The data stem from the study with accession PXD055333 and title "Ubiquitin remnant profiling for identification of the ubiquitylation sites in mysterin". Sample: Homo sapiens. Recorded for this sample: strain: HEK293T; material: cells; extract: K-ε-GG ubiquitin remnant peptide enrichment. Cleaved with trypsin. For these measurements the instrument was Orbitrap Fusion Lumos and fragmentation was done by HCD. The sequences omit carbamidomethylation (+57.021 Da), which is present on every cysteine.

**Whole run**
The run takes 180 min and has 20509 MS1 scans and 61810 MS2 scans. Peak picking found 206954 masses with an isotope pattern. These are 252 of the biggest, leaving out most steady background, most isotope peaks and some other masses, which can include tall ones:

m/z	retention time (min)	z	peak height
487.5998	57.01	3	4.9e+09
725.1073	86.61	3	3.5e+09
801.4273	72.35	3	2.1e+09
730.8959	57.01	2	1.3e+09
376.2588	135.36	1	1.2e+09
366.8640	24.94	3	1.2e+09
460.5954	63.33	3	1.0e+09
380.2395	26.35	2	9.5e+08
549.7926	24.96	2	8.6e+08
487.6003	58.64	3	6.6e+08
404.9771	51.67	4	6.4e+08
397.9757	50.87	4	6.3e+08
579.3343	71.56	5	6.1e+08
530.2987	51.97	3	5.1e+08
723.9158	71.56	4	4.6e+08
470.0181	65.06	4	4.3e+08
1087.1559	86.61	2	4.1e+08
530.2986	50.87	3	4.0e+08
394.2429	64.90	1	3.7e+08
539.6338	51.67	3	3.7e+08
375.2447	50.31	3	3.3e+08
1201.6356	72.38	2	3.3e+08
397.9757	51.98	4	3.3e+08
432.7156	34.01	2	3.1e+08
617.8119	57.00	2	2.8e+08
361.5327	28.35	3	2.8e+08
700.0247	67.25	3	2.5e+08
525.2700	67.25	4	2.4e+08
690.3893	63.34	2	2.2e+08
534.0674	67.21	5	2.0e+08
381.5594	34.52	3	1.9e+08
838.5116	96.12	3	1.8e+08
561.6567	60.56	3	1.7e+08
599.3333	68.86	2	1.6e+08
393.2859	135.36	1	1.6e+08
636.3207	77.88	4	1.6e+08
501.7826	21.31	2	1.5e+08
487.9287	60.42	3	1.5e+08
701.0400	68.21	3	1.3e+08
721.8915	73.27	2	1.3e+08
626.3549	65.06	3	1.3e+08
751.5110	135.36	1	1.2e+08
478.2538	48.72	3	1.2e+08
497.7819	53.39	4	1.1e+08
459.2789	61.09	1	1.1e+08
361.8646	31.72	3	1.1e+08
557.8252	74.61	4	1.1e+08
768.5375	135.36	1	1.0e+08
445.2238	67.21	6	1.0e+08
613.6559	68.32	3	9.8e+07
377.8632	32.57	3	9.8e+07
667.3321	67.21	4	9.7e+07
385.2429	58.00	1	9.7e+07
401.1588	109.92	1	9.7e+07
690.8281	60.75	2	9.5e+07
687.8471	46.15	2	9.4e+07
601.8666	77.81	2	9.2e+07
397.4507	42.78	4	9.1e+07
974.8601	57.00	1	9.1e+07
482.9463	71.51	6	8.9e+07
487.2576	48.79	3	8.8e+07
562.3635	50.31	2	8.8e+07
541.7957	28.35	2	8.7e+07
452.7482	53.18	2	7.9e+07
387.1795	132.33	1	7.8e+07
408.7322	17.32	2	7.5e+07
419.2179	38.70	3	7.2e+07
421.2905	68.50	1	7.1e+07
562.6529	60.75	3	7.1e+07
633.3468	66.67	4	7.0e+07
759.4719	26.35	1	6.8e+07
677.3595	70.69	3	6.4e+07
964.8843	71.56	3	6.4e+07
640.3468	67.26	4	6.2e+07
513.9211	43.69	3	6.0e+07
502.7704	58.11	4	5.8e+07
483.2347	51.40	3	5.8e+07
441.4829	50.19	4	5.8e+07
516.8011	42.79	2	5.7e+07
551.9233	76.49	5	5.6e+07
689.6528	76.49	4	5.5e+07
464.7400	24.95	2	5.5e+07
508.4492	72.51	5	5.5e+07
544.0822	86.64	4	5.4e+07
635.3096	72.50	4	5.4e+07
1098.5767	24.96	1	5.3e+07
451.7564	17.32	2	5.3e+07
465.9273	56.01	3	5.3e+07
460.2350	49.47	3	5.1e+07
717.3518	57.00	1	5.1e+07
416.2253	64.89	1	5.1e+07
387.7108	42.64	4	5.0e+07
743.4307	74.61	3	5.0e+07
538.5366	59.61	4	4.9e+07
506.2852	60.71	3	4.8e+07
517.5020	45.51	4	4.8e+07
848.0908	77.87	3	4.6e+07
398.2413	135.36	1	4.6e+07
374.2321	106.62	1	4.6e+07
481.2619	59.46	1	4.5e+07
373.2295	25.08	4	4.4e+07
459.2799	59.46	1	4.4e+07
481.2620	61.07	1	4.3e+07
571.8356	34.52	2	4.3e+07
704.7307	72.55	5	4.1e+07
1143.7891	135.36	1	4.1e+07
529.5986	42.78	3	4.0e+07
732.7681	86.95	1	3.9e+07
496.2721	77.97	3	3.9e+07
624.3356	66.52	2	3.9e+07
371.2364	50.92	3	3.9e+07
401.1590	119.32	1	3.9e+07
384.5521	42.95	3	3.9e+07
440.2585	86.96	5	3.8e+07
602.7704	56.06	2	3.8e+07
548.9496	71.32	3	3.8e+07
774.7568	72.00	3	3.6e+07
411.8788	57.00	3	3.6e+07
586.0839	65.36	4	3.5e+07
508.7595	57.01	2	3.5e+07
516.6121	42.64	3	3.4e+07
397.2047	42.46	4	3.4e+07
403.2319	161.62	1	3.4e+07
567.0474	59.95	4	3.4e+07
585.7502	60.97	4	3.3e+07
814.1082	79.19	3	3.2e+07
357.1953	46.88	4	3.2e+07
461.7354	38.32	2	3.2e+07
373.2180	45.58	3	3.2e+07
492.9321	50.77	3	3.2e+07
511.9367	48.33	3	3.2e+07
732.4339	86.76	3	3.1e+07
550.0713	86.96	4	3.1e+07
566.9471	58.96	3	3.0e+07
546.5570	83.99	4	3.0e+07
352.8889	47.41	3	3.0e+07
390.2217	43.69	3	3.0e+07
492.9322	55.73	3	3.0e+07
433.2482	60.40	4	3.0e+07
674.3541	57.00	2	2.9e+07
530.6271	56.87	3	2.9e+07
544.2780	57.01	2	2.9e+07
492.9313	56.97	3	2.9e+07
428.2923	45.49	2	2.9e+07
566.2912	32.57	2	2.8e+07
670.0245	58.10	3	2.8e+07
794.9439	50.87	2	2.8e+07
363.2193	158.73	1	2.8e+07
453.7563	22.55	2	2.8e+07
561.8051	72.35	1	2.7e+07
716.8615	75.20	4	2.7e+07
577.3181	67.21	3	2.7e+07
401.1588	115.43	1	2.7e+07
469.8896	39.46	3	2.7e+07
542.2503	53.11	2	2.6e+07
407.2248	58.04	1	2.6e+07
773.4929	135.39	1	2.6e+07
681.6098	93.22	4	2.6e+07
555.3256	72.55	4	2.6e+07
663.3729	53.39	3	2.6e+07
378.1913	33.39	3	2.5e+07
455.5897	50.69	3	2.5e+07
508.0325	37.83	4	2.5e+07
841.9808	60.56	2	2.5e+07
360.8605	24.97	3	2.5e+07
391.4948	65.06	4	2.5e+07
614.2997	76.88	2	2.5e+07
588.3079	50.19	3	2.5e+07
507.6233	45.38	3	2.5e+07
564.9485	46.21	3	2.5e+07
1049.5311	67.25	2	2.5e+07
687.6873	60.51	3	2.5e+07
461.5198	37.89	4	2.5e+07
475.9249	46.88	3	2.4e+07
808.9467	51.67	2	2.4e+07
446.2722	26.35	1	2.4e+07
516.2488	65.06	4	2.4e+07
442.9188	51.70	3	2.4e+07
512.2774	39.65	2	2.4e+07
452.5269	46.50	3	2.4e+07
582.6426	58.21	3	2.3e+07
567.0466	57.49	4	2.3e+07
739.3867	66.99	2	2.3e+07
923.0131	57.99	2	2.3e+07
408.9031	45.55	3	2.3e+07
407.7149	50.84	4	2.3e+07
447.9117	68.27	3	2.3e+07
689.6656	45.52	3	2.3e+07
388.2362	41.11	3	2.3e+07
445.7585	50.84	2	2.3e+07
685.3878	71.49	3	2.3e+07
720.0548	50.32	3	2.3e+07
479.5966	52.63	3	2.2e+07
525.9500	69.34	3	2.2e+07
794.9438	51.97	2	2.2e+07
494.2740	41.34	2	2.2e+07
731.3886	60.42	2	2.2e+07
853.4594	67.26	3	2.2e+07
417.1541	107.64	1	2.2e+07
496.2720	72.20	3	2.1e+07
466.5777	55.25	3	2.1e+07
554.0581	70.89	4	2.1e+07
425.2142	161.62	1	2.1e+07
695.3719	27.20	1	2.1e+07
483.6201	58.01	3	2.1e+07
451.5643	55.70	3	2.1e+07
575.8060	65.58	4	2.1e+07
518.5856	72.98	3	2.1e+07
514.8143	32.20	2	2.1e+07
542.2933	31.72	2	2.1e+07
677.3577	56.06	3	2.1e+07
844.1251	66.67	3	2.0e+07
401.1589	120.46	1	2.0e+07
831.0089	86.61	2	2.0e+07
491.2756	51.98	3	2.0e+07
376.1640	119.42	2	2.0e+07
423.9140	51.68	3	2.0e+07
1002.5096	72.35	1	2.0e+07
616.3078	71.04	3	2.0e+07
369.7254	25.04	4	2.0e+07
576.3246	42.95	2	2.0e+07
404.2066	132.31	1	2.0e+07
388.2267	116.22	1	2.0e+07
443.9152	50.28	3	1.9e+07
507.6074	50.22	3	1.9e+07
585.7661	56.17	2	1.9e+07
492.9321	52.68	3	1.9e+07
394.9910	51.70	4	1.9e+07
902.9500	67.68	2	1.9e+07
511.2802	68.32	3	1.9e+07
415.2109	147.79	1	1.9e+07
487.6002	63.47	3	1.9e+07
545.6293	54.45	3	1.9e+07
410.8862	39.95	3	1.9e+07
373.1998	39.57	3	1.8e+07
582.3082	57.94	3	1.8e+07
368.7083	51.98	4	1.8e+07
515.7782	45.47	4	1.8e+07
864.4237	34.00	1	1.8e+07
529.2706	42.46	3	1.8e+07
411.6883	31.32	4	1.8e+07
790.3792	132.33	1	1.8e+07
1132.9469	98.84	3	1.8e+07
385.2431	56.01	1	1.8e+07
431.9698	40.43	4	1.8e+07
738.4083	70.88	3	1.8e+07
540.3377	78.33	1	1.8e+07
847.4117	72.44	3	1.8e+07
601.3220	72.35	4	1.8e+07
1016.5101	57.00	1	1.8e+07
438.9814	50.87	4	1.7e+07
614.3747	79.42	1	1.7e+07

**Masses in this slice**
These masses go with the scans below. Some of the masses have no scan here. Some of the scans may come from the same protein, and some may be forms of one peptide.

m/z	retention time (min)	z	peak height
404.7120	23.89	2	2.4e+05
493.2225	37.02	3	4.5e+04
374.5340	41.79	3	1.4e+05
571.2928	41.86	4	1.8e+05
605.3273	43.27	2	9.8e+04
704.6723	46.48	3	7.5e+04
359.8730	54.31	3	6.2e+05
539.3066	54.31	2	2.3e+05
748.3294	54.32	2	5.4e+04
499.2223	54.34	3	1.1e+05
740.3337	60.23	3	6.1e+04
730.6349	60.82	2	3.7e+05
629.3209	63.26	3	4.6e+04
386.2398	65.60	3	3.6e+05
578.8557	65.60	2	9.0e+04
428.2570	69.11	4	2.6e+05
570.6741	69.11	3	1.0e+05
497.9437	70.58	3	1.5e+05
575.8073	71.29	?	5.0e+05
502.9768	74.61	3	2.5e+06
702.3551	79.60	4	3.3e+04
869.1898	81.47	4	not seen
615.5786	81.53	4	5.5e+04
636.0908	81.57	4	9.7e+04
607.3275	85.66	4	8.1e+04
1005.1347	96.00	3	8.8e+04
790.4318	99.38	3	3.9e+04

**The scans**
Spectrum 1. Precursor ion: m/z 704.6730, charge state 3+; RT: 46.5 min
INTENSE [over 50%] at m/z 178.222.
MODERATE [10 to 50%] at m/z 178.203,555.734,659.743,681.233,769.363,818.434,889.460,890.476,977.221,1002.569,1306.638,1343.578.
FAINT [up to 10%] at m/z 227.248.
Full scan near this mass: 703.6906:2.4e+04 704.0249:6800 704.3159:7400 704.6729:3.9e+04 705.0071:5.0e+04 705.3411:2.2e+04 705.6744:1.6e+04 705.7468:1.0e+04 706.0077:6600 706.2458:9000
Marked peaks:
818.434 y5
889.460 y6 +A
1002.569 y7 +I
555.734 b9^2+
Possible sequences:
- WHNQETGEQIAIK[+114.0429]QCR (60%)
Source protein: Inhibitor of nuclear factor kappa-B kinase subunit beta (IKBKB, O14920), if the peptide is right

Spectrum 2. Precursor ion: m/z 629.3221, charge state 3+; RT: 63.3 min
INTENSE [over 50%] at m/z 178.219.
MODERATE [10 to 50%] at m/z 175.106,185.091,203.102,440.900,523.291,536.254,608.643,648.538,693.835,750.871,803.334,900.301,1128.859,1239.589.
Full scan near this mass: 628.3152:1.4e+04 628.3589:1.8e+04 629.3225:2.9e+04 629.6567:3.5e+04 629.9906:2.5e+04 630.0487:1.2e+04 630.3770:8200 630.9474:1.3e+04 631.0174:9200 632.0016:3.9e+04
Marked peaks:
536.254 y5
1239.589 y11
693.835 y12^2+ +F
203.102 b2 +TT
185.091 b2-18
175.106 a2
Possible sequences:
- TTALIFSSGK[+114.0429]MVCTGAK (90%)
Source protein: TATA-box-binding protein (TBP, P20226) (or a close relative)

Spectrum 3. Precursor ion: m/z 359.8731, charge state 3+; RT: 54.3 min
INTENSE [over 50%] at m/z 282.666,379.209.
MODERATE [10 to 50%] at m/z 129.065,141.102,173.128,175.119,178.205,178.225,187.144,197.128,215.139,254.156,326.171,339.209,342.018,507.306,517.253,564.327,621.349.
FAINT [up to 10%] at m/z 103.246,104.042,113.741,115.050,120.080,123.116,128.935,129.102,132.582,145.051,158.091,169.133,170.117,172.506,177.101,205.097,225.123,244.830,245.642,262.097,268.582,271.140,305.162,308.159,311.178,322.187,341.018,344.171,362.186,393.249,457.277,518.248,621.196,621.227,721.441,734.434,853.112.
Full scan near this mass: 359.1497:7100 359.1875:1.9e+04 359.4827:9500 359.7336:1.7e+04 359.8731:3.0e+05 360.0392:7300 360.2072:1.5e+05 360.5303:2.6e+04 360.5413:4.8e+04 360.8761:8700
Marked peaks:
175.119 y1 +R
322.187 y2 +F
379.209 y3 +G
621.349 y4 +K[+114.0429]
311.178 y4^2+
734.434 y5 +L
158.091 y1-17
305.162 y2-17
362.186 y3-17
225.123 b2-18
326.171 b3-18
215.139 a2
457.277 internal TLK[+114.0429]
120.080 imm(F)
Possible sequences:
- EITLK[+114.0429]GFR (99%)
Source protein: Nucleolar RNA helicase 2 (DDX21, Q9NR30) (or a close relative)

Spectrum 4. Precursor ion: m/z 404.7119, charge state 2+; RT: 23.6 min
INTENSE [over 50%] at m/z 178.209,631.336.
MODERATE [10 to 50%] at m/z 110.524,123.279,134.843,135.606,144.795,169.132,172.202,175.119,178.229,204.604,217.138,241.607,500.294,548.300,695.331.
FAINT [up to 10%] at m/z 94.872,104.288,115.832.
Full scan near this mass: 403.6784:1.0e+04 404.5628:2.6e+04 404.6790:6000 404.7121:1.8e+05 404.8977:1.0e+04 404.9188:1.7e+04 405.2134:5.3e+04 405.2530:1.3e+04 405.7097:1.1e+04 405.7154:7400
Marked peaks: none
Possible sequences: not identified

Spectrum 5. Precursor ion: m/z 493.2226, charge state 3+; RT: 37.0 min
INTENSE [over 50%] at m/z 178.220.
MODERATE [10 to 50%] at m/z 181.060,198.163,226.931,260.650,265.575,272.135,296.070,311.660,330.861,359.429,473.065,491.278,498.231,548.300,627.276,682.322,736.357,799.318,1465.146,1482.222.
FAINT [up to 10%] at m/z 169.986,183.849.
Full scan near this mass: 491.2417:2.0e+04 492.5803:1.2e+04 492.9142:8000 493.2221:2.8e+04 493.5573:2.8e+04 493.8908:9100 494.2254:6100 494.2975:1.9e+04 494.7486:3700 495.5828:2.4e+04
Marked peaks:
548.300 y3 +MK[+114.0429]R
736.357 y5 +GM
272.135 b2 +RD
498.231 b4 +PE
627.276 b5 +E
799.318 b7 +DG
Possible sequences:
- RDPEEDGMMK[+114.0429]R (99%)
Source protein: Cohesin subunit SA-2 (STAG2, Q8N3U4)

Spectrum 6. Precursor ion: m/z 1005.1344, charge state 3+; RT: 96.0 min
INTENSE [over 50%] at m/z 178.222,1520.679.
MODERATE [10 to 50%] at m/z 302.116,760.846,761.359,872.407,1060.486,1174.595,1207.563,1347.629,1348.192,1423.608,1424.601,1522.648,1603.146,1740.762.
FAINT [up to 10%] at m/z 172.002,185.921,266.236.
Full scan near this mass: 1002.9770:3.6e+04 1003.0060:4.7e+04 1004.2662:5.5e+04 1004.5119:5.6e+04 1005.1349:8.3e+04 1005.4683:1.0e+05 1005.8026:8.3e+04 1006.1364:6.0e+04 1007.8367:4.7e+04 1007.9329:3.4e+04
Marked peaks:
872.407 y6
1060.486 y8 +ST
1207.563 y9 +F
1423.608 y11 +SE
1520.679 y12 +P
760.846 y12^2+
1740.762 y14 +GY
1347.629 y21^2+
302.116 b3-18
1424.601 y11 13C
Possible sequences:
- MSTPIEVLCK[+114.0429]GYPSEFSTYLNFCR (90%)
Source protein: Casein kinase I isoform epsilon (CSNK1E, P49674)

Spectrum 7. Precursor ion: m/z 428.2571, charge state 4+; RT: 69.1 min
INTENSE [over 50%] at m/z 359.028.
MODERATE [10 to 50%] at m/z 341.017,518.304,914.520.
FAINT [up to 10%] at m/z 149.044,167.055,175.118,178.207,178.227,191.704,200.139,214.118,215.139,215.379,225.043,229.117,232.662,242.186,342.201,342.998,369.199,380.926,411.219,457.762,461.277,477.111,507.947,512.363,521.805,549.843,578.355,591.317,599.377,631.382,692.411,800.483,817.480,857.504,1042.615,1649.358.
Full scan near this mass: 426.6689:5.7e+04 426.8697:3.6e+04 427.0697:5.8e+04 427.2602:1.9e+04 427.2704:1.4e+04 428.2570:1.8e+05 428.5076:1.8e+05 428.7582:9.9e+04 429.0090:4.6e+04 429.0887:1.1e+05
Marked peaks:
175.118 y1 +R
518.304 y3 +TK[+114.0429]
631.382 y4 +I
817.480 y5 +W
914.520 y6 +P
457.762 y6^2+
1042.615 y7 +K
521.805 y7^2+
578.355 y8^2+ +I
692.411 y10^2+ +EV
214.118 b2 +VN
342.201 internal LEV
Possible sequences:
- VNLEVIKPWITK[+114.0429]R (99%)
Source protein: Serine/arginine repetitive matrix protein 1 (SRRM1, Q8IYB3)

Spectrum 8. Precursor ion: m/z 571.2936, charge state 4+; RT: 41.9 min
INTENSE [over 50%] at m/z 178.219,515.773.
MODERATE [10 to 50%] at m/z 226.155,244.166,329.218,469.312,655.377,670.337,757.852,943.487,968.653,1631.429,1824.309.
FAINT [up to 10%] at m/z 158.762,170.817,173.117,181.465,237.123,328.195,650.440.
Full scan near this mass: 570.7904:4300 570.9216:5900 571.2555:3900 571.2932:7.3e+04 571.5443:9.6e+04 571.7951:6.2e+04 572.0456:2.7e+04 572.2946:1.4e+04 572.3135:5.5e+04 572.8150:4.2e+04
Marked peaks:
244.166 y2 +PK
469.312 y4 +PK
655.377 y6 +DA
328.195 y6^2+
670.337 y12^2+
329.218 b3 +KVT
943.487 b7
757.852 b12^2+
226.155 y2-18
Possible sequences:
- KVTK[+114.0429]NEEPSEEEIDAPKPK (70%)
- K[+114.0429]VTKNEEPSEEEIDAPKPK (20%)
Source protein: Nucleolar RNA helicase 2 (DDX21, Q9NR30)

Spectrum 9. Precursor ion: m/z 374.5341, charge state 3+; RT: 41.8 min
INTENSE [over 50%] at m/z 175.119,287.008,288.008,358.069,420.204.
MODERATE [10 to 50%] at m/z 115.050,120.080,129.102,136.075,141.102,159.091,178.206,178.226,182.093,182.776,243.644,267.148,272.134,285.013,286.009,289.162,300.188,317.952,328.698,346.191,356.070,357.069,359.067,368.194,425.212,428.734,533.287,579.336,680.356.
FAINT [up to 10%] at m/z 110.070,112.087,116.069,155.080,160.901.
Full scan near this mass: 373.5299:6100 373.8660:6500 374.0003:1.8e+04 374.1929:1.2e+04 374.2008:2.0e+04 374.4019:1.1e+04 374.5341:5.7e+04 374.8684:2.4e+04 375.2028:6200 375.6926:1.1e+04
Marked peaks:
175.119 y1 +R
289.162 y2 +N
420.204 y3 +M
533.287 y4 +I
267.148 y4^2+
680.356 y5 +F
272.134 y2-17
182.093 b2-18
425.212 b3-17
112.087 imm(R-17)
120.080 imm(F)
Possible sequences:
- QAK[+114.0429]FIMNR (99%)
Source protein: Probable ribosome biogenesis protein RLP24 (RSL24D1, Q9UHA3)

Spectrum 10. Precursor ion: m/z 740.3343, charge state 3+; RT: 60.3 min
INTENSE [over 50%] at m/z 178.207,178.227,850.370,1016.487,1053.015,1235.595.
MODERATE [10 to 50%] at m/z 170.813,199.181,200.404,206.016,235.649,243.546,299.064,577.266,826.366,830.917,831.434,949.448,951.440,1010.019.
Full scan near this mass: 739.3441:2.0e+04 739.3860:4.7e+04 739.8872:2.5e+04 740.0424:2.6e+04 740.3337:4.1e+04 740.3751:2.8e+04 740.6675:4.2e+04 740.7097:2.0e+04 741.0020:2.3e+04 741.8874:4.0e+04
Marked peaks:
577.266 y5
850.370 y7 +CL
949.448 y8 +V
826.366 y13^2+
Possible sequences:
- QYYLGDK[+114.0429]CQVCLESEGR (90%)
Source protein: UDP-N-acetylglucosamine transferase subunit ALG13 (ALG13, Q9NP73)

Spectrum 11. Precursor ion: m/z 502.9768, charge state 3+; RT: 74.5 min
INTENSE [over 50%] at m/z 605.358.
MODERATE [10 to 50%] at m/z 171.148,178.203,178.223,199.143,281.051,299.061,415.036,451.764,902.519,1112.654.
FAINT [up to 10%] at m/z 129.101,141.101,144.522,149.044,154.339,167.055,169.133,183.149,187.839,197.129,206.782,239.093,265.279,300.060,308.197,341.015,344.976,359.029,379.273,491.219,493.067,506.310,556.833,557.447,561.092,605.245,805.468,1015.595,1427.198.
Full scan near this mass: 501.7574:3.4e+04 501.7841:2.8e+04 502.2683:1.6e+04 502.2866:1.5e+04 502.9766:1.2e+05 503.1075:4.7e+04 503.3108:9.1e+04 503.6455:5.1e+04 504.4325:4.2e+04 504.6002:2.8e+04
Marked peaks:
506.310 y4
805.468 y6 +GK[+114.0429]
902.519 y7 +P
451.764 y7^2+
1015.595 y8 +L
1112.654 y9 +P
556.833 y9^2+
605.358 y10^2+ +P
199.143 b2 +VV
171.148 a2
169.133 internal VP-28
197.129 internal VP
308.197 internal PPL
Possible sequences:
- VVVPPLPGK[+114.0429]AFLR (99%)
Source protein: Sorting nexin-3 (SNX3, O60493)

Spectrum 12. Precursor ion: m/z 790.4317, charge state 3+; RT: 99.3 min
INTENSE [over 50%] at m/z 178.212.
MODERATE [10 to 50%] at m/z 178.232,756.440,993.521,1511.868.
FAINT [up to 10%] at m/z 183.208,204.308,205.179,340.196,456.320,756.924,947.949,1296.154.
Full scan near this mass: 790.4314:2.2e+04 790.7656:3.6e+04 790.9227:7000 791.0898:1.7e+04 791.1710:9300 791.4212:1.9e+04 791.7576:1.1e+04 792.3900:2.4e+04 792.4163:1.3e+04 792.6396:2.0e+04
Marked peaks:
456.320 y4
1511.868 y12
756.440 y12^2+
Possible sequences:
- GGGTLCAQLPALWK[+114.0429]AFQPLVK (55%)
Source protein: Deoxyribonuclease-2-alpha (DNASE2, O00115), if the peptide is right

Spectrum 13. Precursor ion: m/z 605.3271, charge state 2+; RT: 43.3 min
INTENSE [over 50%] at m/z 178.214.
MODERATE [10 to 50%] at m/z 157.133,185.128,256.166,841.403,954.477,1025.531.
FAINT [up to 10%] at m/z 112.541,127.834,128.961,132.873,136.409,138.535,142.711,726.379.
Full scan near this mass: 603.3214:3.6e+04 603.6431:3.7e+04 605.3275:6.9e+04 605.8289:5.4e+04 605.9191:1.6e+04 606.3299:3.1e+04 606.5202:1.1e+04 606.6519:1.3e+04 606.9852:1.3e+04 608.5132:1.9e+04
Marked peaks:
726.379 y5
841.403 y6 +D
1025.531 y8 +AI
185.128 b2 +AI
256.166 b3 +A
157.133 a2
Possible sequences:
- AIAIDSK[+114.0429]YSK (75%)
- AIAIDSKYSK[+114.0429] (10%)
Source protein: Small glutamine-rich tetratricopeptide repeat-containing protein beta (SGTB, Q96EQ0)

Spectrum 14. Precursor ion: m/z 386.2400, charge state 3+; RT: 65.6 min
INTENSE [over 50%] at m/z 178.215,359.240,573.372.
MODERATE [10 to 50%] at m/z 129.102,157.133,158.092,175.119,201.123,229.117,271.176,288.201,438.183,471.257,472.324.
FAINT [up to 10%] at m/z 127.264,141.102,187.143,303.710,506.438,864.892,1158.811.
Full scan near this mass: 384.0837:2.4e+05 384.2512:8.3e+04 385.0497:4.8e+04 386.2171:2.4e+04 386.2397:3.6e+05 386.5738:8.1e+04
Marked peaks:
175.119 y1 +R
288.201 y2 +L
359.240 y3 +A
472.324 y4 +I
573.372 y5 +T
229.117 b2 +LD
158.092 y1-17
271.176 y2-17
201.123 a2
471.257 internal DLK[+114.0429]
Possible sequences:
- LDLK[+114.0429]TIALR (99%)
Source protein: TATA-box-binding protein (TBP, P20226)

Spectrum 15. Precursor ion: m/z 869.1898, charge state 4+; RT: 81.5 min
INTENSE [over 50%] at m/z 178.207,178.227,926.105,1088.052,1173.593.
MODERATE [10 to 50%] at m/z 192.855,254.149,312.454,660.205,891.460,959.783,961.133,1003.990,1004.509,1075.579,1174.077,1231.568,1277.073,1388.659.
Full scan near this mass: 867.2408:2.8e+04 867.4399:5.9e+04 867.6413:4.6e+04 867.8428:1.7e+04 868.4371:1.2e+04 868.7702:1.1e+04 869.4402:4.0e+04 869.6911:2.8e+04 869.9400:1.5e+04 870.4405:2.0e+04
Marked peaks:
1075.579 y9
1003.990 y17^2+
1088.052 y19^2+ +PA
1173.593 y21^2+ +GN
1388.659 y25^2+
926.105 y25^3+
959.783 y26^3+ +T
254.149 b3-18
Possible sequences:
- LSALVLTPSMDGNPASSK[+114.0429]SSFGHPYTIPESLR (60%)
Source protein: Tetratricopeptide repeat protein 28 (TTC28, Q96AY4), if the peptide is right

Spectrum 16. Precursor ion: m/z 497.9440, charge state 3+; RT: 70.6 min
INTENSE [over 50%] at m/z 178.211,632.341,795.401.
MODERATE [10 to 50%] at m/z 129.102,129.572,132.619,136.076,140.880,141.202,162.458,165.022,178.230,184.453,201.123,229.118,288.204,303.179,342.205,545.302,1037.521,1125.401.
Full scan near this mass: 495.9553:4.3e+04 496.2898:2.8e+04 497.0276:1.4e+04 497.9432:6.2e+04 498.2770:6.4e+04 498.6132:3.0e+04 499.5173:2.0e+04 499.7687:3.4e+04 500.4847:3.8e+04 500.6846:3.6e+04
Marked peaks:
303.179 y2 +QR
545.302 y4 +LE
632.341 y5 +S
795.401 y6 +Y
1037.521 y7 +K[+114.0429]
229.118 b2 +LD
342.205 b3 +L
201.123 a2
136.076 imm(Y)
Possible sequences:
- LDLLK[+114.0429]YSLEQR (99%)
Source protein: Serine/threonine-protein kinase N2 (PKN2, Q16513)

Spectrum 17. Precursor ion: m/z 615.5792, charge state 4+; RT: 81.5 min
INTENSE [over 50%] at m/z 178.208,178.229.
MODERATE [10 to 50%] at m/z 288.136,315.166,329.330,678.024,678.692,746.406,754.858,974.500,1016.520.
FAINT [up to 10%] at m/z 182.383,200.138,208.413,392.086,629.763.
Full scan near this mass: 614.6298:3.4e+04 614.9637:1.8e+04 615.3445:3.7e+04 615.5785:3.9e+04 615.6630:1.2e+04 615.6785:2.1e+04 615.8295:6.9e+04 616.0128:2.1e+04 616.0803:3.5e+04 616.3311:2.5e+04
Marked peaks:
746.406 y5
1016.520 y17^2+
678.024 y17^3+
315.166 b3 +LSN
Possible sequences:
- LSNLPGWSLKDGNAFLDK[+114.0429]ELK (50%)
- LSNLPGWSLK[+114.0429]DGNAFLDKELK (5%)
Source protein: Integrator complex subunit 9 (INTS9, Q9NV88), if the peptide is right

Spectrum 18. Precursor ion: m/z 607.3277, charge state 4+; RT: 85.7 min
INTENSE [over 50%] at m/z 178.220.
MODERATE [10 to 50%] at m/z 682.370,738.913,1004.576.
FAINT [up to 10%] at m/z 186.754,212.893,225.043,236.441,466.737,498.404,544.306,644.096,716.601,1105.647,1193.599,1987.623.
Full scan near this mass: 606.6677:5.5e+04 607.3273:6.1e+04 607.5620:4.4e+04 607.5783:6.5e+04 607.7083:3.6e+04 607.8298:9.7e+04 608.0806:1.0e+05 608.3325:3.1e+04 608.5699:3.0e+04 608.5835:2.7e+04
Marked peaks:
1004.576 y8
1105.647 y9 +T
682.370 y12^2+ +GNS
738.913 y13^2+ +I
544.306 y9-18^2+
466.737 b8-18^2+
Possible sequences:
- GLK[+114.0429]MSATFIGNSTAIQELFKR (60%)
Source protein: Tubulin beta-4B chain (TUBB4B, P68371) (or a close relative), if the peptide is right

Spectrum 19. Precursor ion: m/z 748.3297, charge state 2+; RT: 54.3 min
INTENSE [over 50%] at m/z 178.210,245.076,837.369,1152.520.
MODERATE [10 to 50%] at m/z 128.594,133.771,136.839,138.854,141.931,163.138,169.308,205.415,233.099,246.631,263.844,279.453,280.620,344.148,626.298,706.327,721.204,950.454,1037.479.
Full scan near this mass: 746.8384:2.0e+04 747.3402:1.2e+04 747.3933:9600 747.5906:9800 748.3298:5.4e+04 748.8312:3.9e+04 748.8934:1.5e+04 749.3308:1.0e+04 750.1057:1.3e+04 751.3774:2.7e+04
Marked peaks:
706.327 y4
837.369 y5 +M
950.454 y6 +L
1037.479 y7 +S
1152.520 y8 +D
626.298 y9^2+ +V
245.076 b2 +DE
344.148 b3 +V
Possible sequences:
- DEVDSLMCEK[+114.0429]R (99%)
Source protein: Serine/threonine-protein kinase N2 (PKN2, Q16513)

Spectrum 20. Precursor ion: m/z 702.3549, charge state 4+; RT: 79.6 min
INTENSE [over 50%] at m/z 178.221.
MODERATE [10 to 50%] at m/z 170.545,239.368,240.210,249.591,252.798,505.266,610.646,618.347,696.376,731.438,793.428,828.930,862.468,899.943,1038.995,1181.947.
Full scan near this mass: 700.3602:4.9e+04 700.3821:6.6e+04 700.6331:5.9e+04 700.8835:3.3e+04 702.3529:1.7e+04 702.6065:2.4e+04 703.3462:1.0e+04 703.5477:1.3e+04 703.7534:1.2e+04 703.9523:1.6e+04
Marked peaks:
505.266 y5
618.347 y6 +I
731.438 y7 +L
862.468 y8 +M
Possible sequences:
- VVQSSK[+114.0429]AFSHPSNWAGFMLIGSDVK (60%)
Source protein: Tetratricopeptide repeat protein 28 (TTC28, Q96AY4), if the peptide is right

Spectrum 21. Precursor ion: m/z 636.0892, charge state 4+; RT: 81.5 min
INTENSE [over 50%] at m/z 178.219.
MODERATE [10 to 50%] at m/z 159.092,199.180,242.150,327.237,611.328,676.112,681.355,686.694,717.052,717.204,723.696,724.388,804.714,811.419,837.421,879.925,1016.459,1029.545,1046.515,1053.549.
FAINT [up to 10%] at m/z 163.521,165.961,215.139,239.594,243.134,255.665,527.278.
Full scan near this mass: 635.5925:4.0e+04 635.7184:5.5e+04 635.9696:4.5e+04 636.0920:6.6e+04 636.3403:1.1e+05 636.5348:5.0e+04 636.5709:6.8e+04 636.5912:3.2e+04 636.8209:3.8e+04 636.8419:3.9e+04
Marked peaks:
724.388 y6
811.419 y7 +S
1053.549 y8 +K[+114.0429]
527.278 y8^2+
611.328 y10^2+ +PA
1029.545 y17^2+
686.694 y17^3+
242.150 b3 +AGL
Possible sequences:
- AGLLEPEVFHLNPAK[+114.0429]SDTITFK (90%)
Source protein: Carnitine O-palmitoyltransferase 2, mitochondrial (CPT2, P23786)

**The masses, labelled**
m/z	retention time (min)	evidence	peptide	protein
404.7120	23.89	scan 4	unlabelled	-
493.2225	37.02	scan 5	RDPEEDGMMK[+114.0429]R	STAG2
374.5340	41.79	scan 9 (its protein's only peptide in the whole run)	QAK[+114.0429]FIMNR	RSL24D1 (rests on one peptide)
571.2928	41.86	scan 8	KVTK[+114.0429]NEEPSEEEIDAPKPK (site uncertain)	DDX21
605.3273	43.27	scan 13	AIAIDSK[+114.0429]YSK (site uncertain)	SGTB
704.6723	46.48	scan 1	WHNQETGEQIAIK[+114.0429]QCR (uncertain)	IKBKB, if the peptide is right
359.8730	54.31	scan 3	EITLK[+114.0429]GFR	DDX21 (or a close relative)
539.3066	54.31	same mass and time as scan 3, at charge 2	EITLK[+114.0429]GFR	DDX21 (or a close relative)
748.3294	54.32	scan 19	DEVDSLMCEK[+114.0429]R	PKN2
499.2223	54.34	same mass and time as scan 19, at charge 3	DEVDSLMCEK[+114.0429]R	PKN2
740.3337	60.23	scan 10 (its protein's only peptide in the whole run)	QYYLGDK[+114.0429]CQVCLESEGR	ALG13 (rests on one peptide)
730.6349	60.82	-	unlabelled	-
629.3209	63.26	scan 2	TTALIFSSGK[+114.0429]MVCTGAK	TBP (or a close relative)
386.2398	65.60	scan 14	LDLK[+114.0429]TIALR	TBP
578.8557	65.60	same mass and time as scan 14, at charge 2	LDLK[+114.0429]TIALR	TBP
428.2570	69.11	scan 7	VNLEVIKPWITK[+114.0429]R	SRRM1
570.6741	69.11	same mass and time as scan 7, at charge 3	VNLEVIKPWITK[+114.0429]R	SRRM1
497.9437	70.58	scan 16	LDLLK[+114.0429]YSLEQR	PKN2
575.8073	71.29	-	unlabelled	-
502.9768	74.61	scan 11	VVVPPLPGK[+114.0429]AFLR	SNX3
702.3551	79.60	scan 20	VVQSSK[+114.0429]AFSHPSNWAGFMLIGSDVK (uncertain)	TTC28, if the peptide is right
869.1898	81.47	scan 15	LSALVLTPSMDGNPASSK[+114.0429]SSFGHPYTIPESLR (uncertain)	TTC28, if the peptide is right
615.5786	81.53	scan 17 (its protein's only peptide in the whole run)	LSNLPGWSLKDGNAFLDK[+114.0429]ELK (uncertain)	INTS9, if the peptide is right (rests on one peptide)
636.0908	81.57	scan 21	AGLLEPEVFHLNPAK[+114.0429]SDTITFK	CPT2
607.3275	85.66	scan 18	GLK[+114.0429]MSATFIGNSTAIQELFKR (uncertain)	TUBB4B (or a close relative), if the peptide is right
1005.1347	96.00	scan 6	MSTPIEVLCK[+114.0429]GYPSEFSTYLNFCR	CSNK1E
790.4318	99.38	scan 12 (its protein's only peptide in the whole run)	GGGTLCAQLPALWK[+114.0429]AFQPLVK (uncertain)	DNASE2, if the peptide is right (rests on one peptide)

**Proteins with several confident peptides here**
- Scans 2 and 14: 2 peptides of TATA-box-binding protein (TBP, P20226). These scans cover residues 178-186 and 209-225 of its 339 residues. 1 of the peptides could also come from a close relative.
- Scans 3 and 8: 2 peptides of Nucleolar RNA helicase 2 (DDX21, Q9NR30). These scans cover residues 113-131 and 477-484 of its 783 residues. 1 of the peptides could also come from a close relative.
- Scans 16 and 19: 2 peptides of Serine/threonine-protein kinase N2 (PKN2, Q16513). These scans cover residues 268-278 and 697-707 of its 984 residues.